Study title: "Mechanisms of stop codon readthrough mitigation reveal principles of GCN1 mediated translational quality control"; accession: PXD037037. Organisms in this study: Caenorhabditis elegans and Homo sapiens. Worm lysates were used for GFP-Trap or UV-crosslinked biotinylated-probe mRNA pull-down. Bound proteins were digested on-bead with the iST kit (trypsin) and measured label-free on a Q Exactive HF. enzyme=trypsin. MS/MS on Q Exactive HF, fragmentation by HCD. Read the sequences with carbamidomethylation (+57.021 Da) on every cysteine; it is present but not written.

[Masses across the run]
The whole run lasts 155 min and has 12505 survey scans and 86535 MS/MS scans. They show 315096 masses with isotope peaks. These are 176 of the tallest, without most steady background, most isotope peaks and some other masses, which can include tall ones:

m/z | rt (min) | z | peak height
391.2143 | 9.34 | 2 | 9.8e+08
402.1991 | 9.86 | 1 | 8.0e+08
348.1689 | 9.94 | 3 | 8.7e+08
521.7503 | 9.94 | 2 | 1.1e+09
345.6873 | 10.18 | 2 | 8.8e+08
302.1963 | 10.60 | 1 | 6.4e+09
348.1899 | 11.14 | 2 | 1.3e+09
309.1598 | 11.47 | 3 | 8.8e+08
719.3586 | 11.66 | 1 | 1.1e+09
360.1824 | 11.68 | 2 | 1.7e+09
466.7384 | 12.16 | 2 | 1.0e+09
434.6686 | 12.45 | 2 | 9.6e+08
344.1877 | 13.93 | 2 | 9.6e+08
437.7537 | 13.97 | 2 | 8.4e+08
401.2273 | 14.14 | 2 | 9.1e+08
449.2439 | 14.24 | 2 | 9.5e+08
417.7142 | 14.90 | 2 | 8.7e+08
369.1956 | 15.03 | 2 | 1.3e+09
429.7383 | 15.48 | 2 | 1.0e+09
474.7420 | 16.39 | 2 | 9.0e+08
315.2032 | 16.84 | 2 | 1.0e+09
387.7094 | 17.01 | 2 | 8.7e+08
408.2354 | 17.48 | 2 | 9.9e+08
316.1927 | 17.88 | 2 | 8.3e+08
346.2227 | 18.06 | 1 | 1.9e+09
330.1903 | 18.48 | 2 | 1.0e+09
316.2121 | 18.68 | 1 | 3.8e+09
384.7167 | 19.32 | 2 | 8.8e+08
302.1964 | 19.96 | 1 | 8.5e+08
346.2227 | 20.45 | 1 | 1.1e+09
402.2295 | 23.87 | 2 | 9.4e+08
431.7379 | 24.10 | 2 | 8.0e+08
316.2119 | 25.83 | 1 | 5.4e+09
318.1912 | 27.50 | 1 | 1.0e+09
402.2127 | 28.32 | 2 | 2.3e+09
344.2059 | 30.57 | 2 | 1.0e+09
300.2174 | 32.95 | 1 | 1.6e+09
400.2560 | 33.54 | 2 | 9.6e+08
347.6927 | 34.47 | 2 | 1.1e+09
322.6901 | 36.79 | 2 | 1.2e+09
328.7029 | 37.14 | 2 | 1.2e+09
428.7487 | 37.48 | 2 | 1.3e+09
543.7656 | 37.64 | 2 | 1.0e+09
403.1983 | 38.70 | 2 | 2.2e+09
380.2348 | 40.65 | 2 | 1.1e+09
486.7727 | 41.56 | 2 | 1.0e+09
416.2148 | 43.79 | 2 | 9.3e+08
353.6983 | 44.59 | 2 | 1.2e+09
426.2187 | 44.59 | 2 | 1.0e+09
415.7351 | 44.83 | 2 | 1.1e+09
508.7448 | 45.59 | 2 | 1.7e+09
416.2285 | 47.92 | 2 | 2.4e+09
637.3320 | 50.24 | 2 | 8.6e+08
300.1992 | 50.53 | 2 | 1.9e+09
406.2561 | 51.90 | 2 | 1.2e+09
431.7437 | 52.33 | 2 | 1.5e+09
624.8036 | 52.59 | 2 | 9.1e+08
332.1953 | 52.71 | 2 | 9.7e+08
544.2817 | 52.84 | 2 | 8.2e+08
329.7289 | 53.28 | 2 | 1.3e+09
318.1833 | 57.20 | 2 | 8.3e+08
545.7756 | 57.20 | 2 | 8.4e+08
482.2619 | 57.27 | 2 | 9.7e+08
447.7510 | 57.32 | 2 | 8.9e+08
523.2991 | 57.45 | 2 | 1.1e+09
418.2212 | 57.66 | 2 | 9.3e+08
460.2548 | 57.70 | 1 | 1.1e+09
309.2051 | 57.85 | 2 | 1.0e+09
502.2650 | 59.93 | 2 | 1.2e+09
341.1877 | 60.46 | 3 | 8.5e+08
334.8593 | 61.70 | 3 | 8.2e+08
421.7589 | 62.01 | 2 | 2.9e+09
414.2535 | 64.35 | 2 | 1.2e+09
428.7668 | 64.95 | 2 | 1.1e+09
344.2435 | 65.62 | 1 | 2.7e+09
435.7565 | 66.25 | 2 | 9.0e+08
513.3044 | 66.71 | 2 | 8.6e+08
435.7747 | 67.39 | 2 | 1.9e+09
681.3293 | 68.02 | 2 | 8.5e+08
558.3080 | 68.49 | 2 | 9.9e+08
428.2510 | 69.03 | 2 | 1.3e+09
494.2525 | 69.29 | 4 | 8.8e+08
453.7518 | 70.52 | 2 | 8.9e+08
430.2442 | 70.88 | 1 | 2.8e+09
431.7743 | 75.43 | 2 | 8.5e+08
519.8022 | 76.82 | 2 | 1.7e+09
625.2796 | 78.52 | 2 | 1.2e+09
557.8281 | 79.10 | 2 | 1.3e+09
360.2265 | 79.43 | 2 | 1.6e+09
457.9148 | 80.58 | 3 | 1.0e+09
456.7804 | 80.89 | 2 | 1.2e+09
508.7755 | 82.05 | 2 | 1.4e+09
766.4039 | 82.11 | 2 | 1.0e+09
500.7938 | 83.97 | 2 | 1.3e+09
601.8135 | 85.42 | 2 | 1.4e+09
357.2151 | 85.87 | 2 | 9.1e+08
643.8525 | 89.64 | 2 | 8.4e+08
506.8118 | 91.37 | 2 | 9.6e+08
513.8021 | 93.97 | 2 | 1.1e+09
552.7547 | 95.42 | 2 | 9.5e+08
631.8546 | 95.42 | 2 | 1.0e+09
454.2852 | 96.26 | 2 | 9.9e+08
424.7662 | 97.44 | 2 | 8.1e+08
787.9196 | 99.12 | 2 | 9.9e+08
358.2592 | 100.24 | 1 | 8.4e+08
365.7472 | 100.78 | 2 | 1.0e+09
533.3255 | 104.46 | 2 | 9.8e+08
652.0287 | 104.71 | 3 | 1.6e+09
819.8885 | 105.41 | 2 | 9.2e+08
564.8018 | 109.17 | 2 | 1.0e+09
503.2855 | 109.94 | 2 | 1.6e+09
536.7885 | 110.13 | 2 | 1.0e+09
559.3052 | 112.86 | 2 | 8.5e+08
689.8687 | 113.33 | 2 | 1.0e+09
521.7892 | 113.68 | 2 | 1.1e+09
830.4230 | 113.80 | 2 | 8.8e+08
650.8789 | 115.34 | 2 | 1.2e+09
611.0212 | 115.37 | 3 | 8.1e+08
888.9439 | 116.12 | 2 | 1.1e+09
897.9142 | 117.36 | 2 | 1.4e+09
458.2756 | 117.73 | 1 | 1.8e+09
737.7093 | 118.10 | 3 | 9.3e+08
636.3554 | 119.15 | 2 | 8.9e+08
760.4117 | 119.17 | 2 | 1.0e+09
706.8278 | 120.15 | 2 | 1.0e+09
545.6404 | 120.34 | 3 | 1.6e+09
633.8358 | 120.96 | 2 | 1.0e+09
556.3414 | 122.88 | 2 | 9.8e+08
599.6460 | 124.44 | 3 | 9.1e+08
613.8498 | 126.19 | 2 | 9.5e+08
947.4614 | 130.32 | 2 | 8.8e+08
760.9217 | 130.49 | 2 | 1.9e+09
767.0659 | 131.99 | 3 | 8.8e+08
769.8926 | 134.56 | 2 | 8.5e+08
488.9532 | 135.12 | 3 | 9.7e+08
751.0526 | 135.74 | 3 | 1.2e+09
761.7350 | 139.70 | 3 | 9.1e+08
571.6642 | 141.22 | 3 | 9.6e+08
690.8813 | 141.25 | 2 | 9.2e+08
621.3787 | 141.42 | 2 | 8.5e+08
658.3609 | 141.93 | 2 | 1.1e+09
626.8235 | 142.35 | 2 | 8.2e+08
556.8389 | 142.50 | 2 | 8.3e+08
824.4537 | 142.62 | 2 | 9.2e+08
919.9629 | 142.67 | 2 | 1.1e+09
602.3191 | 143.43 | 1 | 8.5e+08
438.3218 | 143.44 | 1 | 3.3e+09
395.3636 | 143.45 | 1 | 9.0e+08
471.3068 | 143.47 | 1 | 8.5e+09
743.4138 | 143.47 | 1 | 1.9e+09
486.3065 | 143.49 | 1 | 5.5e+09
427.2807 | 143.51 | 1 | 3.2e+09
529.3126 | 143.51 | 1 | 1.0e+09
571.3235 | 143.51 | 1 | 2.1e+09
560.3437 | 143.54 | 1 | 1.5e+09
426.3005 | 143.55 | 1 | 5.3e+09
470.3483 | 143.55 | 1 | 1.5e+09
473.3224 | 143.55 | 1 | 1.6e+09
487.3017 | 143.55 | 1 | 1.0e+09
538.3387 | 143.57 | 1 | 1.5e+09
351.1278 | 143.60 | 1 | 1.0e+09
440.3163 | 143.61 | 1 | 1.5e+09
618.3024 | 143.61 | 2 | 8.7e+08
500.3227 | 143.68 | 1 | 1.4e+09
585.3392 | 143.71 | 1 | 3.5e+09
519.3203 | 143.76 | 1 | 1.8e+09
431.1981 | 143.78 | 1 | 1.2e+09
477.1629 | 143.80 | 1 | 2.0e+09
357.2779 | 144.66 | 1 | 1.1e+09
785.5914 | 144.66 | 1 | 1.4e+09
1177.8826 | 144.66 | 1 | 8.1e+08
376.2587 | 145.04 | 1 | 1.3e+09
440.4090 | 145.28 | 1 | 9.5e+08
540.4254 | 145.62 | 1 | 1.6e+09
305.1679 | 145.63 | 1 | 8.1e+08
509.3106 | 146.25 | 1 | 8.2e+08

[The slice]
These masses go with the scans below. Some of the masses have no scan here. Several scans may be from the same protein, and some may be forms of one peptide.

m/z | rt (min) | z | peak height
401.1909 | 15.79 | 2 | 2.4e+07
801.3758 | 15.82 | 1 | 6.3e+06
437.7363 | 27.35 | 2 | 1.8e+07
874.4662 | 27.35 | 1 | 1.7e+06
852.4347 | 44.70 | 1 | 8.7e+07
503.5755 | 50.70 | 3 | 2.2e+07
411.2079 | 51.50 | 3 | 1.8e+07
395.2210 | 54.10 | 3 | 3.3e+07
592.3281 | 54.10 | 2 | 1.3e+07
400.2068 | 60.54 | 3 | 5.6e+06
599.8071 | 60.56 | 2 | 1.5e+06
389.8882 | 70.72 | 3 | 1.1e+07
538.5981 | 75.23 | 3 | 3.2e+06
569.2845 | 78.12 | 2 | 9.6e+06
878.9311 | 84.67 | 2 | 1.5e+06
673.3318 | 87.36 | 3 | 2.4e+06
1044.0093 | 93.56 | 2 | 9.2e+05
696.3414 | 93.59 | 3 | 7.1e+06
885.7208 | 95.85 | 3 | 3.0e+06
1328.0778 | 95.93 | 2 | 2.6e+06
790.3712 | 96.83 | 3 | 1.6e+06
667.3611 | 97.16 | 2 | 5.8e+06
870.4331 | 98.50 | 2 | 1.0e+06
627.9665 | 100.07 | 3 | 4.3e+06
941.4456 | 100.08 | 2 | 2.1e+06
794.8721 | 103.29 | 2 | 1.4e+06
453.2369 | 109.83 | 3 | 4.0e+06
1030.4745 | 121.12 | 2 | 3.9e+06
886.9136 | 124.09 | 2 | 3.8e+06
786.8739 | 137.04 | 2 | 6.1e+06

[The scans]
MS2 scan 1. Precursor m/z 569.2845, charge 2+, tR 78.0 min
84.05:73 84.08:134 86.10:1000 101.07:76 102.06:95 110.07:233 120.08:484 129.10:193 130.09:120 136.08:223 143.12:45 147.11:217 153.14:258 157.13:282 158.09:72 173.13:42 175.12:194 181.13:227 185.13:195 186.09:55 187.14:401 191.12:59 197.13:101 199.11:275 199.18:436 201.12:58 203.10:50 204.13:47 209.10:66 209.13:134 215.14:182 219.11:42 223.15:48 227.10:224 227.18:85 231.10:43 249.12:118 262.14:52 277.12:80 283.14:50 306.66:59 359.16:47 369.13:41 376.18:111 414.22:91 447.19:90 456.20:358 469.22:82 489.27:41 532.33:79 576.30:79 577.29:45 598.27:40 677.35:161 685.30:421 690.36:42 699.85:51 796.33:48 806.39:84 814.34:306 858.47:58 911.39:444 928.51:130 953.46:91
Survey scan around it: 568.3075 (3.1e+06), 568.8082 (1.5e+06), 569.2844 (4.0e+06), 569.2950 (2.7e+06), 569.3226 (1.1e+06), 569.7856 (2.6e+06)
Ion assignments: 84.05 = E-H2O immonium; 86.10 = L/I immonium; 102.06 = E immonium; 136.08 = Y immonium; 158.09 = y1-NH3; 175.12 = y1; 199.18 = a2; 227.18 = b2; 447.19 = y7-H2O^2+; 456.20 = y7^2+; 469.22 = y3; 598.27 = y4; 685.30 = y5; 796.33 = y6-H2O; 814.34 = y6; 911.39 = y7
Best hit: LLPESEYMR (0.99)

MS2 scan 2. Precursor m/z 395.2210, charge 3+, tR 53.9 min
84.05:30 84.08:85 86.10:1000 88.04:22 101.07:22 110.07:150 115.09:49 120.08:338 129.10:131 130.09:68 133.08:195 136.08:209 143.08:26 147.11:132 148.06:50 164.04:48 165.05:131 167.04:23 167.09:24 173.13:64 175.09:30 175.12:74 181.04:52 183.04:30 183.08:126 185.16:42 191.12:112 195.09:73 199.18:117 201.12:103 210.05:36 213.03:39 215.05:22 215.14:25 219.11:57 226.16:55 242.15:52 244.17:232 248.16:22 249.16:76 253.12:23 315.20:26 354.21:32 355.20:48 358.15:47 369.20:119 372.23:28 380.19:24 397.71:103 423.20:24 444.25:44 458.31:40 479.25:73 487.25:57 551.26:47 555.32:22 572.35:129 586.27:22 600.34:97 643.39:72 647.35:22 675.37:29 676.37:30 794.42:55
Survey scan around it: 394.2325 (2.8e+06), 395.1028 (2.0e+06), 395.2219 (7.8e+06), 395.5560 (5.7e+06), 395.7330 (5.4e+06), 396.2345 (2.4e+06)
Ion assignments: 84.05 = Q-NH3 immonium; 84.08 = K-NH3 immonium; 86.10 = L/I immonium; 88.04 = D immonium; 101.07 = Q immonium; 110.07 = H immonium; 129.10 = y1-H2O; 130.09 = y1-NH3; 136.08 = Y immonium; 147.11 = y1; 167.09 = int GH-CO; 195.09 = int GH; 199.18 = a2; 226.16 = y2-H2O; 244.17 = y2; 354.21 = y3-H2O; 355.20 = y3-NH3; 358.15 = int YGH; 369.20 = y6^2+; 372.23 = y3; 397.71 = y7^2+; 423.20 = int GHLD; 479.25 = y8^2+; 487.25 = y4; 600.34 = y5; 794.42 = y7
Best hit: ILYGHLDQPK (0.99)

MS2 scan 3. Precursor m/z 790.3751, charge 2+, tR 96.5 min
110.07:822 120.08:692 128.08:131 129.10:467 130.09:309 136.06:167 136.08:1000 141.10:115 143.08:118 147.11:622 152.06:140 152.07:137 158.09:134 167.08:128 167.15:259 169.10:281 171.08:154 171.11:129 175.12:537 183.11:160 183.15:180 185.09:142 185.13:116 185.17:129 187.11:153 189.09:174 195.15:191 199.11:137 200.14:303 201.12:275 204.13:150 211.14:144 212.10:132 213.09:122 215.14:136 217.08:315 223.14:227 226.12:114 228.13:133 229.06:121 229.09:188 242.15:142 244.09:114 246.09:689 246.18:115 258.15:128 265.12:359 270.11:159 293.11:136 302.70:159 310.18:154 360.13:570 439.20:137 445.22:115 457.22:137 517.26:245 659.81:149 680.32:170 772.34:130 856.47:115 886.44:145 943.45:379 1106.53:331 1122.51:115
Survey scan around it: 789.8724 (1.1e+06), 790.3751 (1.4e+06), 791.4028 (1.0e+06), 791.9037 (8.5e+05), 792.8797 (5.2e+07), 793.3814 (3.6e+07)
Ion assignments: -
Best hit: unknown

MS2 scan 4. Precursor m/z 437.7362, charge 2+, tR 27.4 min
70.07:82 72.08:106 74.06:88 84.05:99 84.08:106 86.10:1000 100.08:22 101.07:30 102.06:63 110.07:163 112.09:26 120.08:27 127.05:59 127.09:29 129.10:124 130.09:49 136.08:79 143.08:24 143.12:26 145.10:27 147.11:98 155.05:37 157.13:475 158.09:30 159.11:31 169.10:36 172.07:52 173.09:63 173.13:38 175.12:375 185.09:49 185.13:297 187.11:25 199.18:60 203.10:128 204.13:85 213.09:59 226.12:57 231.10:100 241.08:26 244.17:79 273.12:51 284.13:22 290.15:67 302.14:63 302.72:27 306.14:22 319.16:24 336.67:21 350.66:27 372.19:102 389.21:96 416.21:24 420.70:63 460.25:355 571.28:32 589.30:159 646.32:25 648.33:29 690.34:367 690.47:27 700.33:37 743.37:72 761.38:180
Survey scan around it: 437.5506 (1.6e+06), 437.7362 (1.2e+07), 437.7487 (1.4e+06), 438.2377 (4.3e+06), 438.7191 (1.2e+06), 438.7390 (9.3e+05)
Ion assignments: 72.08 = V immonium; 74.06 = T immonium; 84.05 = E-H2O immonium; 86.10 = L/I immonium; 102.06 = E immonium; 112.09 = R-NH3 immonium; 145.10 = int AT-CO; 157.13 = a2; 158.09 = y1-NH3; 173.09 = int AT; 175.12 = y1; 185.13 = b2; 203.10 = int TE-CO; 213.09 = int TE-H2O; 231.10 = int TE; 273.12 = y2-NH3; 284.13 = int ATE-H2O; 290.15 = y2; 302.14 = int ATE; 336.67 = y6-H2O^2+; 372.19 = y3-NH3; 389.21 = y3; 460.25 = y4; 571.28 = y5-H2O; 589.30 = y5; 690.34 = y6; 743.37 = y7-H2O; 761.38 = y7
Best hit: LATEAVDR (0.99)

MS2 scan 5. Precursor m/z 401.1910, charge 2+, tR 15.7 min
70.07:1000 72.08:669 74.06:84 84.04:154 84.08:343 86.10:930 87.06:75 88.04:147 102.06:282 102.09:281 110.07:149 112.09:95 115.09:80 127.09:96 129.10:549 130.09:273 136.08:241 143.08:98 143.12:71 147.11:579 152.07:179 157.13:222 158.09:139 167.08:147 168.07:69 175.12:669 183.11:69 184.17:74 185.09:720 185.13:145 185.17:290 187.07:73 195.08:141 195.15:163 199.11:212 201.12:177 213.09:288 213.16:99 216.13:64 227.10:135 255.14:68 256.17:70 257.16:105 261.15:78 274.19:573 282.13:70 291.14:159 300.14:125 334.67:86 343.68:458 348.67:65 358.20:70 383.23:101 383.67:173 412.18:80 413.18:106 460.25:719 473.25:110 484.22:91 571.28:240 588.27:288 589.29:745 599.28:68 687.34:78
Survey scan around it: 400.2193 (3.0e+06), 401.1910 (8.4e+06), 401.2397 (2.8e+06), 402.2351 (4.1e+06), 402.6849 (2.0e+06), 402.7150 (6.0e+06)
Ion assignments: 70.07 = P immonium; 72.08 = V immonium; 84.04 = E-H2O immonium; 88.04 = a1; 102.06 = E immonium; 112.09 = R-NH3 immonium; 158.09 = y1-NH3; 175.12 = y1; 185.09 = a2; 187.07 = int EG; 195.08 = b2-H2O; 199.11 = int PE-CO; 213.09 = b2; 227.10 = int PE; 257.16 = y2-NH3; 274.19 = y2; 334.67 = y6-H2O^2+; 343.68 = y6^2+; 460.25 = y4; 571.28 = y5-H2O; 589.29 = y5
Best hit: DPEGEVR (0.90)

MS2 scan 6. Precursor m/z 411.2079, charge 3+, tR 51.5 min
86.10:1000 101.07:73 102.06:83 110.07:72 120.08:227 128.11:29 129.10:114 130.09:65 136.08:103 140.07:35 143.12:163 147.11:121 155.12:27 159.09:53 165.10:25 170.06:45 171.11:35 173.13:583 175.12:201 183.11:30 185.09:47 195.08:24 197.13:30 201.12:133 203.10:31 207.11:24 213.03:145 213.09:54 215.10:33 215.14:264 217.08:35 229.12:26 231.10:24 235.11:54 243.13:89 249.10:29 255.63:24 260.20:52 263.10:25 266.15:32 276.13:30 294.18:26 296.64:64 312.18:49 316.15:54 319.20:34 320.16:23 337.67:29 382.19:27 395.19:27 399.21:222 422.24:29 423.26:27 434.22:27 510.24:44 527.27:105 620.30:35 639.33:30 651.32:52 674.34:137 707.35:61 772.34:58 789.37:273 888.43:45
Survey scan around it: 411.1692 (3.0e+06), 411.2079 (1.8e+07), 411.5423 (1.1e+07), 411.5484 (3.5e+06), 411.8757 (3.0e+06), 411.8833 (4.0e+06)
Ion assignments: 86.10 = L/I immonium; 101.07 = Q immonium; 102.06 = E immonium; 110.07 = H immonium; 120.08 = F immonium; 173.13 = int TV-CO; 175.12 = y1; 183.11 = int TV-H2O; 201.12 = int TV; 203.10 = int ET-CO; 213.09 = int ET-H2O; 215.10 = int VD; 215.14 = a2; 231.10 = int ET; 235.11 = int DF-CO; 243.13 = b2; 255.63 = y4-NH3^2+; 263.10 = int DF; 276.13 = int FQ; 312.18 = y2; 316.15 = int TVD; 337.67 = y5^2+; 382.19 = y3-NH3; 395.19 = y6^2+; 399.21 = y3; 510.24 = y4-NH3; 527.27 = y4; 674.34 = y5; 772.34 = y6-NH3; 789.37 = y6; 888.43 = y7
Best hit: LETVDFQSHR (0.99)

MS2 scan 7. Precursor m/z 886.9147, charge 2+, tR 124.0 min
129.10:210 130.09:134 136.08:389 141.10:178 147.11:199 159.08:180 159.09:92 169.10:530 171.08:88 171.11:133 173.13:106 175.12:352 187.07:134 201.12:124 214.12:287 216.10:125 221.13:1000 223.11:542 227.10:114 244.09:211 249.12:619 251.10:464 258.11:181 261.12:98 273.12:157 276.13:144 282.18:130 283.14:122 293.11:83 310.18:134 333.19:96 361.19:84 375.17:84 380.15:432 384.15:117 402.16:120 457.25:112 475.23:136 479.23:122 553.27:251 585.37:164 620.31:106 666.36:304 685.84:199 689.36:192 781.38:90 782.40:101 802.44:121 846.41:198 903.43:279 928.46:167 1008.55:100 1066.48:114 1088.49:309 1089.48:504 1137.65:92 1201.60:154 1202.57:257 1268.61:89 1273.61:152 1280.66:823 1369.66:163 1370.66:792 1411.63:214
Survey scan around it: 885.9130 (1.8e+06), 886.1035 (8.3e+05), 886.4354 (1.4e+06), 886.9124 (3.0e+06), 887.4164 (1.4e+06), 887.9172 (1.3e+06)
Ion assignments: 129.10 = y1-H2O; 130.09 = y1-NH3; 136.08 = Y immonium; 147.11 = y1; 221.13 = a2; 249.12 = b2; 310.18 = y2; 457.25 = y3; 620.31 = y4; 846.41 = y6; 903.43 = y7; 1066.48 = y8; 1411.63 = y12
Best hit: TFIGSSNYGPEYFYK (0.99)

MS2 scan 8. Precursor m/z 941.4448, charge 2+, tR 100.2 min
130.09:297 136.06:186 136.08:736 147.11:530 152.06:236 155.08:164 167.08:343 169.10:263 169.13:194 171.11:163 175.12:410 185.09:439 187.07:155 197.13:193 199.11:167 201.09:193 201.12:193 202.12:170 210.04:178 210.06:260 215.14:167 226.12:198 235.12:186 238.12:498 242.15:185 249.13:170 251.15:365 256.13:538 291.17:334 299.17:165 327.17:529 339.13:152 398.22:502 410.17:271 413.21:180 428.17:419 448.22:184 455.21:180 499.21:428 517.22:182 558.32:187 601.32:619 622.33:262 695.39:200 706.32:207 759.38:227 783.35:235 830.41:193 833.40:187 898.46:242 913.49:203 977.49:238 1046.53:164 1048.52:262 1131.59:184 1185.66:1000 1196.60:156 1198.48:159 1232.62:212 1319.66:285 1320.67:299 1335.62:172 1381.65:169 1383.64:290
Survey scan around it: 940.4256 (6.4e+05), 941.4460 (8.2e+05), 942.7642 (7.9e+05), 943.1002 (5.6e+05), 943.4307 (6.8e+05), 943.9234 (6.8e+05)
Ion assignments: 130.09 = y1-NH3; 147.11 = y1; 238.12 = int PSA-H2O; 256.13 = int PSA; 291.17 = y3; 327.17 = int PSAA; 339.13 = b4-H2O; 410.17 = b5-H2O; 428.17 = b5; 499.21 = b6; 558.32 = y6-CH4SO; 622.33 = y6; 759.38 = y7; 830.41 = y8; 913.49 = y9-CH4SO; 977.49 = y9; 1048.52 = y10; 1131.59 = y11-CH4SO
Best hit: GDPSAASTFAFAHAM(+15.99)IGSK (0.98)

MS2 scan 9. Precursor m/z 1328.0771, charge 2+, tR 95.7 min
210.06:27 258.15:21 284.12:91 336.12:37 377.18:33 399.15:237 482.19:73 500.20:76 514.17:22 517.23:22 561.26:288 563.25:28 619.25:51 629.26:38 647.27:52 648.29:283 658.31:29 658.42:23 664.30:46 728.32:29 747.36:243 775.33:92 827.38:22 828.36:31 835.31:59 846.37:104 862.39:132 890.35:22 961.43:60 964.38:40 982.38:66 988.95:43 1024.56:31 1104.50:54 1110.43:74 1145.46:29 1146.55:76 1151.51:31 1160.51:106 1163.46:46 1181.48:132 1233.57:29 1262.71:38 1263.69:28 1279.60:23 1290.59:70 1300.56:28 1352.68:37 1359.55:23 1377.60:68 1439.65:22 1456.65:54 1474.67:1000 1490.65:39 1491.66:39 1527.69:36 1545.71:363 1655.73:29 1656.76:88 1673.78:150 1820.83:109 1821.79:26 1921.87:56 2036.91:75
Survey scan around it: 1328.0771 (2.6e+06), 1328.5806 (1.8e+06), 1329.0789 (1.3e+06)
Ion assignments: 284.12 = int PGE; 336.12 = b3; 377.18 = y3; 399.15 = int DPGE; 500.20 = int PGEDT; 561.26 = y5; 619.25 = b6; 647.27 = int PGEDTF; 648.29 = y6; 747.36 = y7; 835.31 = b8; 862.39 = y8; 961.43 = y19^2+; 964.38 = b9-H2O; 982.38 = b9; 1110.43 = b10; 1146.55 = y11; 1151.51 = y23-H2O^2+; 1160.51 = y23^2+; 1163.46 = b11-H2O; 1181.48 = b11; 1233.57 = y12; 1290.59 = y13; 1377.60 = y14; 1456.65 = y15-H2O; 1474.67 = y15; 1527.69 = y16-H2O; 1545.71 = y16; 1656.76 = y17-NH3; 1673.78 = y17; 1820.83 = y18; 1921.87 = y19; 2036.91 = y20
Best hit: GYDPGEDTFQAPSGSGQVDVSPSSDR (0.99)

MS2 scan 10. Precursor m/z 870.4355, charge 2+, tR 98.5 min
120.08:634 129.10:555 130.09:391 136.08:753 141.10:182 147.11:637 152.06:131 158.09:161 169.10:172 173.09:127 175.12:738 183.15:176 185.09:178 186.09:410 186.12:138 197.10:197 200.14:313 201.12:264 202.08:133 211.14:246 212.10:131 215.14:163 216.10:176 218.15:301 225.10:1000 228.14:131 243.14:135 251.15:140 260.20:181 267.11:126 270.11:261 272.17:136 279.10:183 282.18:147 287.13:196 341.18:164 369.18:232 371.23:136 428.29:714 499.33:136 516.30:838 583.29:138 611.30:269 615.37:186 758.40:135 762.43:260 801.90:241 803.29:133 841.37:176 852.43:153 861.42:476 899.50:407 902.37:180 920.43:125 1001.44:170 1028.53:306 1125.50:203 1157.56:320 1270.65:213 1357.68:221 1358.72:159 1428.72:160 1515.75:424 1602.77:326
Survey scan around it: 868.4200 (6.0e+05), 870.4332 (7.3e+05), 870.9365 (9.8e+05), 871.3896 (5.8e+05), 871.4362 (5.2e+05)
Ion assignments: 120.08 = F immonium; 158.09 = y1-NH3; 175.12 = y1; 197.10 = a2; 201.12 = int SL; 215.14 = int LE-CO; 225.10 = b2; 243.14 = int LE; 267.11 = int EH; 516.30 = y4; 583.29 = b6; 615.37 = y5; 758.40 = y13^2+; 762.43 = y6; 801.90 = y14^2+; 841.37 = b8; 861.42 = precursor-H2O^2+; 899.50 = y7; 1028.53 = y8; 1125.50 = b10; 1157.56 = y9; 1270.65 = y10; 1357.68 = y11; 1428.72 = y12; 1515.75 = y13; 1602.77 = y14
Best hit: HSSASLEEHFVPMLR (0.99)

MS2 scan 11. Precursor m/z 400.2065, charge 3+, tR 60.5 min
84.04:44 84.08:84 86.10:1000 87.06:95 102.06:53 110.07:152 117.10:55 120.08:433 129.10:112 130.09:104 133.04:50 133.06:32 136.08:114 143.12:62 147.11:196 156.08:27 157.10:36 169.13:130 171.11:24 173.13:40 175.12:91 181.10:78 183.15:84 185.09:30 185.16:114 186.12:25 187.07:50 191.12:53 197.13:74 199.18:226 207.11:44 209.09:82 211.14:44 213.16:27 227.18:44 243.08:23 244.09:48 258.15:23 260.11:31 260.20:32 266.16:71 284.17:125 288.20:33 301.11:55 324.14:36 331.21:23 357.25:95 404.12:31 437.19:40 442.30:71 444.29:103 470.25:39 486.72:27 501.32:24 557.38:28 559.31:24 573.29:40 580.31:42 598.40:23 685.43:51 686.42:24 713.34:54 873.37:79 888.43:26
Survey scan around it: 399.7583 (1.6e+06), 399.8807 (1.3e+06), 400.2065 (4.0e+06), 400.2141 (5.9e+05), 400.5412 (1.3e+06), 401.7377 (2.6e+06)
Ion assignments: 84.04 = E-H2O immonium; 84.08 = K-NH3 immonium; 86.10 = L/I immonium; 87.06 = N immonium; 102.06 = E immonium; 110.07 = H immonium; 129.10 = y1-H2O; 130.09 = y1-NH3; 133.04 = C(cam) immonium; 147.11 = y1; 199.18 = a2; 227.18 = b2; 266.16 = y2-H2O; 284.17 = y2; 404.12 = int CNE; 437.19 = y6^2+; 470.25 = y3; 486.72 = y7^2+; 713.34 = y5; 873.37 = y6
Best hit: LIVCNEWHK (0.99)

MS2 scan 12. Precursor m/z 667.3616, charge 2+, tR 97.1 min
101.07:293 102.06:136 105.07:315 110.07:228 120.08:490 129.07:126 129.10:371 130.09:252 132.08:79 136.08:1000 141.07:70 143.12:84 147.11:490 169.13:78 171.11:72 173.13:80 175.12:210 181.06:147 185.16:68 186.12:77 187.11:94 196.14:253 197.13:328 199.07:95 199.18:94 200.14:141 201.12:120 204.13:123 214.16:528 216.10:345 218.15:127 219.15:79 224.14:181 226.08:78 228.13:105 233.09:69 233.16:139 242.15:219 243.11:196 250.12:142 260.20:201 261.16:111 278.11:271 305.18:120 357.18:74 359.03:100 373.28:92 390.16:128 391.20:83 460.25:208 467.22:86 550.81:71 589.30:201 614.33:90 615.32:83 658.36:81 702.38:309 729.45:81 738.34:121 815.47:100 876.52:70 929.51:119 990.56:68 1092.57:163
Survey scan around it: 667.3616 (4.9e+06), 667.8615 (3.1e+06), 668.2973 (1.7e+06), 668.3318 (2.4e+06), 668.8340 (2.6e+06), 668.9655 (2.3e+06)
Ion assignments: 101.07 = a1; 102.06 = E immonium; 129.10 = y1-H2O; 130.09 = y1-NH3; 136.08 = Y immonium; 147.11 = y1; 200.14 = y2-H2O; 201.12 = y2-NH3; 214.16 = a2; 218.15 = y2; 224.14 = b2-H2O; 228.13 = int NI; 242.15 = b2; 243.11 = int NQ; 250.12 = int YN-CO; 278.11 = int YN; 357.18 = int LEN; 460.25 = y4; 589.30 = y5; 614.33 = b5-H2O; 615.32 = b5-NH3; 658.36 = precursor-H2O^2+; 702.38 = y6; 815.47 = y7; 929.51 = y8; 1092.57 = y9
Best hit: QLYNILENQAK (0.99)

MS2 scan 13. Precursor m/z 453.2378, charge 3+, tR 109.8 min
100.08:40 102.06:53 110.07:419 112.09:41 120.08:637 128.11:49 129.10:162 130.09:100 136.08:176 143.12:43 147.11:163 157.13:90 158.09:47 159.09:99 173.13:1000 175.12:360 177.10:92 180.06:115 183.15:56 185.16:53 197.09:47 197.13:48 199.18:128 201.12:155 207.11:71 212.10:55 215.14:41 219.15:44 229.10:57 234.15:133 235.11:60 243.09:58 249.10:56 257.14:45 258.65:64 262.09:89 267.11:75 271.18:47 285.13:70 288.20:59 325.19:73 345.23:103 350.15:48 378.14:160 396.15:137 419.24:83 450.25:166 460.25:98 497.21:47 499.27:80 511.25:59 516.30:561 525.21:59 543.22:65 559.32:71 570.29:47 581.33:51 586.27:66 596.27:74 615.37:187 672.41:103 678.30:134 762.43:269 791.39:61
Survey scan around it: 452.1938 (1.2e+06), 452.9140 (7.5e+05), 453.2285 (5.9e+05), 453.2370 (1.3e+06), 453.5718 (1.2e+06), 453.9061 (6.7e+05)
Relative to scan 10, the neutral mass is about 382.16 Da lighter. Recurring here: scan 10's y1, y4, y5 and y6. Shifted by that mass: scan 10's b6 to 201.12 (b2 here).
Ion assignments: 102.06 = E immonium; 110.07 = H immonium; 112.09 = R-NH3 immonium; 120.08 = F immonium; 158.09 = y1-NH3; 173.13 = a2; 175.12 = y1; 197.13 = int VP; 201.12 = b2; 249.10 = int EH-H2O; 258.65 = y4^2+; 267.11 = int EH; 271.18 = y2-NH3; 288.20 = y2; 378.14 = int EEH-H2O; 396.15 = int EEH; 419.24 = y3; 450.25 = y7^2+; 499.27 = y4-NH3; 516.30 = y4; 543.22 = int EEHF; 570.29 = y9-H2O^2+; 596.27 = b5; 615.37 = y5; 762.43 = y6
Best hit: SLEEHFVPMLR (0.99)

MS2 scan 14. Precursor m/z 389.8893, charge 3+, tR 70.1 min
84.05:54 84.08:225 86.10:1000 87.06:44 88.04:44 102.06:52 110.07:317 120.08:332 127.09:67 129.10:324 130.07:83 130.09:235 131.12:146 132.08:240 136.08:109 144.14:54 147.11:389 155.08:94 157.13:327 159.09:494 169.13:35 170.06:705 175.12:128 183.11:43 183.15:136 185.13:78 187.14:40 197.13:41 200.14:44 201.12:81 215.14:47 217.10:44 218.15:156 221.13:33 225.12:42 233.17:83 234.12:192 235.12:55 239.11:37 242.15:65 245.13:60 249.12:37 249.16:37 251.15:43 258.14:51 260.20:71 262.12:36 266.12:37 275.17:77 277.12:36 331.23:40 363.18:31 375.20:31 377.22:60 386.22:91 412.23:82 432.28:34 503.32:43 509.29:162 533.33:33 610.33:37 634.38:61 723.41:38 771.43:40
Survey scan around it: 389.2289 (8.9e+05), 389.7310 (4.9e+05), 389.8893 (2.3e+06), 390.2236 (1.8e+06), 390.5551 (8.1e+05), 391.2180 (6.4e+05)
Ion assignments: 84.08 = K-NH3 immonium; 86.10 = L/I immonium; 110.07 = H immonium; 129.10 = y1-H2O; 130.09 = y1-NH3; 147.11 = y1; 159.09 = W immonium; 200.14 = y2-H2O; 201.12 = y2-NH3; 218.15 = y2; 266.12 = b2-H2O; 331.23 = y3; 377.22 = y7-H2O^2+; 386.22 = y7^2+; 432.28 = y4; 533.33 = y5; 634.38 = y6; 771.43 = y7
Best hit: WPLHTTTLAK (0.99)

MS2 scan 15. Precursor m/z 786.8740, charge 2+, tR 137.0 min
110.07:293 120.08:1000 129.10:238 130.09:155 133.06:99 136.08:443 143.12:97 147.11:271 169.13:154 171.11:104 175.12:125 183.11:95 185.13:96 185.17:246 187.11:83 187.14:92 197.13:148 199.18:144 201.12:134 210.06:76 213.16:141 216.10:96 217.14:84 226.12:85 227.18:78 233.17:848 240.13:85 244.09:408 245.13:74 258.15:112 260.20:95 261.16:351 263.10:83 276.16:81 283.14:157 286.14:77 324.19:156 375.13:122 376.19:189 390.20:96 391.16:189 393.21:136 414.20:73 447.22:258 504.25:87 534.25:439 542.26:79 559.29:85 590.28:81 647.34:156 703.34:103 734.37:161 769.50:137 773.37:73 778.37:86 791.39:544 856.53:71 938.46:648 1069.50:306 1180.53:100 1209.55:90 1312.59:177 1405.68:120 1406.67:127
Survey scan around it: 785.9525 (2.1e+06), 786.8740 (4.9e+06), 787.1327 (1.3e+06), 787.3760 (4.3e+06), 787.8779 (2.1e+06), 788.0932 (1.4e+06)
Ion assignments: 120.08 = F immonium; 129.10 = y1-H2O; 130.09 = y1-NH3; 147.11 = y1; 183.11 = int SL-H2O; 201.12 = int SL; 216.10 = int DQ-CO; 233.17 = a2; 244.09 = int DQ; 258.15 = y2-H2O; 261.16 = b2; 263.10 = int FD; 276.16 = y2; 375.13 = int DQM; 376.19 = b3; 390.20 = y3; 391.16 = int FDQ; 447.22 = y4; 504.25 = b4; 534.25 = y5; 590.28 = y11-H2O^2+; 647.34 = y6; 734.37 = y7; 778.37 = precursor-NH3^2+; 791.39 = y8; 938.46 = y9; 1069.50 = y10; 1180.53 = y11-NH3; 1312.59 = y12
Best hit: LFDQMFGSLSGNEK (0.99)

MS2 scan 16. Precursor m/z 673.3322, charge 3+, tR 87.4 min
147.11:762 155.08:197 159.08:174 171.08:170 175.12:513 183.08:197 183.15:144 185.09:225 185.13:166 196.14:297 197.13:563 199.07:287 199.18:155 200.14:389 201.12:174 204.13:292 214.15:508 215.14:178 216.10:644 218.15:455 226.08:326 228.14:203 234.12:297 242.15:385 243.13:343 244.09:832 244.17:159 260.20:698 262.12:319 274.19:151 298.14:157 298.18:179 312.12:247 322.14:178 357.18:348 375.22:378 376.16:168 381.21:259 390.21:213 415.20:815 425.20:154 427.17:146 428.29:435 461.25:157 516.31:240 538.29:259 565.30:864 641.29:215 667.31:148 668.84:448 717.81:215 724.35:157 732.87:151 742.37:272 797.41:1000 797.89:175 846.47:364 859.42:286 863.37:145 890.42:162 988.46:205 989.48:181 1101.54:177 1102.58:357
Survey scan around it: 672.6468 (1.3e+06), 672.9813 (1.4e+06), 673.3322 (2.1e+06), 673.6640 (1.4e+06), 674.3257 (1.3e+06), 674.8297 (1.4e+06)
Ion assignments: 147.11 = y1; 155.08 = a2; 183.08 = b2; 204.13 = y2; 312.12 = b3; 390.21 = y3; 425.20 = b4; 461.25 = y4; 668.84 = y11^2+; 724.35 = y12-NH3^2+; 732.87 = y12^2+
Best hit: (-17.03)-QAELEQPRLEHQDAWGK (0.90)

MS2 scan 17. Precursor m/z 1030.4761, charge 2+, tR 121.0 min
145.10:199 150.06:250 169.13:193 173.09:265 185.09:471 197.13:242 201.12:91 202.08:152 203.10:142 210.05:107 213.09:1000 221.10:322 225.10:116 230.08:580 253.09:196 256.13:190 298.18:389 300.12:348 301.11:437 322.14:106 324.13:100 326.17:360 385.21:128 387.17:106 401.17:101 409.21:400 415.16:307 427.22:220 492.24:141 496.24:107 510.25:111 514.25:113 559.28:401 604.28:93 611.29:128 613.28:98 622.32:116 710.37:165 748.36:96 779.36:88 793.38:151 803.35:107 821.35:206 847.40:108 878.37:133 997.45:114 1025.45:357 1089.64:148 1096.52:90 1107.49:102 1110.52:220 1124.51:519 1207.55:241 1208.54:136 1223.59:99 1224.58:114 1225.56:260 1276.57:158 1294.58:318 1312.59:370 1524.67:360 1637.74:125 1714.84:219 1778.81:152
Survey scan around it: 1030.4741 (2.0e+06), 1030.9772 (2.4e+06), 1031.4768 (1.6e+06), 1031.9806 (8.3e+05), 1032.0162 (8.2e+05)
Ion assignments: 145.10 = int AT-CO; 150.06 = y1; 173.09 = int AT; 185.09 = int SP; 201.12 = int VT; 202.08 = a2; 203.10 = int TT; 213.09 = int PD; 221.10 = y2; 230.08 = b2; 300.12 = int SPD; 301.11 = b3; 322.14 = y3; 326.17 = int PDI; 385.21 = int VTSP; 401.17 = int TSPD; 415.16 = b4; 427.22 = int PDIT; 604.28 = b12-H2O^2+; 611.29 = int PATHGF; 613.28 = b12^2+; 748.36 = y7; 803.35 = b8-H2O; 821.35 = b8; 878.37 = b9; 997.45 = a10; 1025.45 = b10; 1096.52 = a11; 1107.49 = b11-NH3; 1124.51 = b11; 1207.55 = b12-H2O; 1208.54 = b12-NH3; 1225.56 = b12; 1294.58 = b13-H2O; 1312.59 = b13; 1524.67 = b15; 1637.74 = b16
Best hit: NDANPATHGFVTSPDITTAM (0.99)

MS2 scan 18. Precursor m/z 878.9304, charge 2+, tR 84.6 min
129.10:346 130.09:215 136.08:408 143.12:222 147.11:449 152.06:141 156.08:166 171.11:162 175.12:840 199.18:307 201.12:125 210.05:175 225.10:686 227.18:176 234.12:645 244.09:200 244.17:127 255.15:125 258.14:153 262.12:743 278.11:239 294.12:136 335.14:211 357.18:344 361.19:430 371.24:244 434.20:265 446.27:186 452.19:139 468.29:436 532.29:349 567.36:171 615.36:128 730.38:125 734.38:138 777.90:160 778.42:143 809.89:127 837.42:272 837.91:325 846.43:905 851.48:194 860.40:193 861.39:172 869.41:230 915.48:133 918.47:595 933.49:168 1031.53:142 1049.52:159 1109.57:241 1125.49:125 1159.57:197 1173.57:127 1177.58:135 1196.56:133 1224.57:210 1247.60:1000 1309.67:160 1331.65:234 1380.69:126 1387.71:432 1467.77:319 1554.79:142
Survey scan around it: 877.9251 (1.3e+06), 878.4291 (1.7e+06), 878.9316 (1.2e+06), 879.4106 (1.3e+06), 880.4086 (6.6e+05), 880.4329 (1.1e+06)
Ion assignments: 175.12 = y1; 225.10 = b2; 294.12 = b3-H2O; 371.24 = y3-CH4SO; 452.19 = b5-H2O; 468.29 = y4-CH4SO; 532.29 = y4; 567.36 = y5-CH4SO; 777.90 = y14-CH4SO^2+; 778.42 = y6; 809.89 = y14^2+; 846.43 = precursor-CH4SO^2+; 851.48 = y7-CH4SO; 869.41 = precursor-H2O^2+; 915.48 = y7; 1109.57 = y9-CH4SO; 1125.49 = b10; 1173.57 = y9; 1196.56 = a11; 1224.57 = b11; 1554.79 = y14-CH4SO
Best hit: HSSASLEEHFVPM(+15.99)LR selected as M+1 (0.90) or HSSASLEEHFVP(+15.99)MLR selected as M+1 (0.10)
The fragments leave the site open.

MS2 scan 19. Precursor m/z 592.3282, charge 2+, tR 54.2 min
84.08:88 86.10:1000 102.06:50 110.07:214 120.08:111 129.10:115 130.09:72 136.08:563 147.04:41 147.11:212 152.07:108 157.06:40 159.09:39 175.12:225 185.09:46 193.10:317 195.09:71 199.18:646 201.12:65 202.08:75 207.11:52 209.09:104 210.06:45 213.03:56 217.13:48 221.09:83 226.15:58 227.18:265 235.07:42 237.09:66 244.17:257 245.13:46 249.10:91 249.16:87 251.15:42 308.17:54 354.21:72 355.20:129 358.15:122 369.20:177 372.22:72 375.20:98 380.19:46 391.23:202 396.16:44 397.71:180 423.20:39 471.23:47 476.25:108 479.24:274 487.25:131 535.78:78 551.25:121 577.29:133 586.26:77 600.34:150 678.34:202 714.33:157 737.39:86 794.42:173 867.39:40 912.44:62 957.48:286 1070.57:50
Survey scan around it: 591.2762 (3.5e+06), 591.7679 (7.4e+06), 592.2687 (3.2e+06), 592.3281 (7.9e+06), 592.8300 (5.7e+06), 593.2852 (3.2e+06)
Same neutral mass as scan 2, in a different charge state and at about the same time. The peaks in common include scan 2's y2, y3, y4, y5, y6^2+, y7, y7^2+ and y8^2+.
Ion assignments: 84.08 = K-NH3 immonium; 86.10 = L/I immonium; 110.07 = H immonium; 129.10 = y1-H2O; 130.09 = y1-NH3; 136.08 = Y immonium; 147.11 = y1; 193.10 = int YG-CO; 195.09 = int GH; 199.18 = a2; 221.09 = int YG; 226.15 = y2-H2O; 227.18 = b2; 244.17 = y2; 251.15 = int HL; 308.17 = int GHL; 354.21 = y3-H2O; 355.20 = y3-NH3; 358.15 = int YGH; 369.20 = y6^2+; 372.22 = y3; 397.71 = y7^2+; 423.20 = int GHLD; 471.23 = int LYGH; 479.24 = y8^2+; 487.25 = y4; 535.78 = y9^2+; 600.34 = y5; 737.39 = y6; 794.42 = y7; 957.48 = y8; 1070.57 = y9
Best hit: ILYGHLDQPK (0.99)

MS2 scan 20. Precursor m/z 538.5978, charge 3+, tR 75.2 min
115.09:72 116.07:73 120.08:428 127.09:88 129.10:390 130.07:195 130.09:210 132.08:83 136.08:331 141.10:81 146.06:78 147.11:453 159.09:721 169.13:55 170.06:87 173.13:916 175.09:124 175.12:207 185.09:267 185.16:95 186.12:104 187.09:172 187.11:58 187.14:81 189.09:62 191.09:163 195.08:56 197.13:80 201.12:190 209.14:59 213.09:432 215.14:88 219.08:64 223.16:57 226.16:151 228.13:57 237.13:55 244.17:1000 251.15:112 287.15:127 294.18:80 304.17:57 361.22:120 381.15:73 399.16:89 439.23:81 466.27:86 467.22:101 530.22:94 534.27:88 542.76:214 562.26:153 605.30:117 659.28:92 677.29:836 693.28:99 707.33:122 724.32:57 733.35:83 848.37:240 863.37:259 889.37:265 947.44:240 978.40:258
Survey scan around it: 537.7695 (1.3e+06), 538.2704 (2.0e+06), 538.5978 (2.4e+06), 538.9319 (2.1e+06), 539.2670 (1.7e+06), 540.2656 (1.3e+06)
Ion assignments: 173.13 = a2; 175.12 = y1; 201.12 = b2; 361.22 = y3; 542.76 = y9^2+; 707.33 = y12^2+; 733.35 = y6; 848.37 = y7; 947.44 = y8
Best hit: SLTDLHVDEQDSVR (0.95)

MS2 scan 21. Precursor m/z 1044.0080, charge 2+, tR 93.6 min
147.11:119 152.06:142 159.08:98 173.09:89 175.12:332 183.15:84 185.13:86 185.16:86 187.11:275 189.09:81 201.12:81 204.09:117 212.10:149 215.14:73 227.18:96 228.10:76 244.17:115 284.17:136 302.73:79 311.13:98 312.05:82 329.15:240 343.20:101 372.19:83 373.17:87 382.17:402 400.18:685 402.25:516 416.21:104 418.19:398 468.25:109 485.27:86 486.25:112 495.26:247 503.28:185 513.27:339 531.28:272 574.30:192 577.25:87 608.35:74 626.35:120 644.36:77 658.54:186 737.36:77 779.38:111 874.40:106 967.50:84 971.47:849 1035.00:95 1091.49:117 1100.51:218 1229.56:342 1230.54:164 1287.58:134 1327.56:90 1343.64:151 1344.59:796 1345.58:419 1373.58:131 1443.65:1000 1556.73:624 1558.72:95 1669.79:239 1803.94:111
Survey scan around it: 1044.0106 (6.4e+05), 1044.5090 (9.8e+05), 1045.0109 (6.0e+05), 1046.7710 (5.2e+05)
Ion assignments: 159.08 = int TG; 173.09 = int TA; 175.12 = y1; 185.13 = int AI; 189.09 = b2; 227.18 = int II; 228.10 = b3-H2O; 329.15 = b4-H2O; 343.20 = int GTAI; 400.18 = b5-H2O; 402.25 = y3; 418.19 = b5; 503.28 = a6; 513.27 = b6-H2O; 531.28 = b6; 574.30 = y5; 626.35 = b7-H2O; 644.36 = b7; 737.36 = y6; 874.40 = y7; 971.47 = y8; 1035.00 = precursor-H2O^2+; 1100.51 = y9; 1229.56 = y10; 1327.56 = y11-NH3; 1344.59 = y11; 1443.65 = y12; 1556.73 = y13; 1669.79 = y14
Best hit: STGTAIIVDEEPHYGDINR (0.99)

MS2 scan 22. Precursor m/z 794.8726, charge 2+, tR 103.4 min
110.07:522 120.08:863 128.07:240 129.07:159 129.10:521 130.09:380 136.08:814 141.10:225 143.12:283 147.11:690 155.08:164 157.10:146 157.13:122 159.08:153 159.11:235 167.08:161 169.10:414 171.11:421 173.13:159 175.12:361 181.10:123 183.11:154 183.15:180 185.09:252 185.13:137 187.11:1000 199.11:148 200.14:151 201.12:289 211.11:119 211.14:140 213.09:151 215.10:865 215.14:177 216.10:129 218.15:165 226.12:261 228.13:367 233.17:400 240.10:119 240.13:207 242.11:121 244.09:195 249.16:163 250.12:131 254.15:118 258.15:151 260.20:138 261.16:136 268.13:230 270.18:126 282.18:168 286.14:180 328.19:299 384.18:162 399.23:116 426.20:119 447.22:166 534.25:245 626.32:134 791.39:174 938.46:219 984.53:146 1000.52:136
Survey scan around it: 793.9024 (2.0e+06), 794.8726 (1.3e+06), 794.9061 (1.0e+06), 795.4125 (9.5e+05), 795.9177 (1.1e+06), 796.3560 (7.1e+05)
Relative to scan 15, the neutral mass is about 16.00 Da heavier. Recurring here: scan 15's b2, y1, y4, y5, y8 and y9.
Ion assignments: 120.08 = F immonium; 129.10 = y1-H2O; 130.09 = y1-NH3; 147.11 = y1; 233.17 = a2; 258.15 = y2-H2O; 261.16 = b2; 447.22 = y4; 534.25 = y5; 791.39 = y8; 938.46 = y9
Best hit: LFDQM(+15.99)FGSLSGNEK (0.90)

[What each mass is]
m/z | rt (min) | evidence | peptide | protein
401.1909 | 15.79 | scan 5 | DPEGEVR | paa-1
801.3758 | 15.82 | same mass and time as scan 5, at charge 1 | DPEGEVR | paa-1
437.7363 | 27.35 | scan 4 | LATEAVDR | acdh-11
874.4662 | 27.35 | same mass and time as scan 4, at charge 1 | LATEAVDR | acdh-11
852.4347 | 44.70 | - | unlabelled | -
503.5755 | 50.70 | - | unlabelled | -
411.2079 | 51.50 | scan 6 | LETVDFQSHR | PLD phosphodiesterase domain-containing protein (Q19056)
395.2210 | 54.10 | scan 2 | ILYGHLDQPK | aco-2
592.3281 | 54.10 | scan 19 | ILYGHLDQPK | aco-2
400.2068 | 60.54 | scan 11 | LIVCNEWHK | acdh-11
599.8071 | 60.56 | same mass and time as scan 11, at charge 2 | LIVCNEWHK | acdh-11
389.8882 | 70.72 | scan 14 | WPLHTTTLAK | acdh-11
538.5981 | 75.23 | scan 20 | SLTDLHVDEQDSVR | paa-1
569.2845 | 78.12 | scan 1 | LLPESEYMR | acdh-11
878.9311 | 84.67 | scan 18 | HSSASLEEHFVPM(+15.99)LR selected as M+1 (site uncertain) | paa-1
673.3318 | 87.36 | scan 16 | (-17.03)-QAELEQPRLEHQDAWGK | acdh-11
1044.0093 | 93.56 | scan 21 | STGTAIIVDEEPHYGDINR | PLD phosphodiesterase domain-containing protein (Q19056)
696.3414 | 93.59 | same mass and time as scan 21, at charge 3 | STGTAIIVDEEPHYGDINR | PLD phosphodiesterase domain-containing protein (Q19056)
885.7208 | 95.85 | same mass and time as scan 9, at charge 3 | GYDPGEDTFQAPSGSGQVDVSPSSDR | aco-2
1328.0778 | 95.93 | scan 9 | GYDPGEDTFQAPSGSGQVDVSPSSDR | aco-2
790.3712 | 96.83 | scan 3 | unlabelled | -
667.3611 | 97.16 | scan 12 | QLYNILENQAK | PLD phosphodiesterase domain-containing protein (Q19056)
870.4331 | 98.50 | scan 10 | HSSASLEEHFVPMLR | paa-1
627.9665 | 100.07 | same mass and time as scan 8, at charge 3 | GDPSAASTFAFAHAM(+15.99)IGSK | fis-2
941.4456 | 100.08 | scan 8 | GDPSAASTFAFAHAM(+15.99)IGSK | fis-2
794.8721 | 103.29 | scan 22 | LFDQM(+15.99)FGSLSGNEK | PLD phosphodiesterase domain-containing protein (Q19056)
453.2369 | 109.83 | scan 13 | SLEEHFVPMLR | paa-1
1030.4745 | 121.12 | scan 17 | NDANPATHGFVTSPDITTAM | aco-2
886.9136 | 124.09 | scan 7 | TFIGSSNYGPEYFYK | PLD phosphodiesterase domain-containing protein (Q19056)
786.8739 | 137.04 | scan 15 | LFDQMFGSLSGNEK | PLD phosphodiesterase domain-containing protein (Q19056)

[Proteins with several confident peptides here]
- Scans 1, 4, 11, 14 and 16: 5 peptides of Acyl-CoA dehydrogenase family member 11 (acdh-11, Q9XWZ2). These scans cover residues 59-67, 89-105, 110-118, 185-192 and 369-378 of its 617 residues.
- Scans 2, 9, 17 and 19: 3 peptides of Probable aconitate hydratase, mitochondrial (aco-2, P34455). These scans cover residues 66-75, 477-496 and 533-558 of its 777 residues.
- Scans 5, 10, 13, 18 and 20: 4 peptides of Probable serine/threonine-protein phosphatase PP2A regulatory subunit (paa-1, Q09543). These scans cover residues 121-135, 210-223 and 295-301 of its 590 residues.
- Scans 6, 7, 12, 15, 21 and 22: 5 peptides of PLD phosphodiesterase domain-containing protein (CELE_E04F6.4, Q19056). These scans cover residues 256-266, 362-385 and 525-558 of its 635 residues.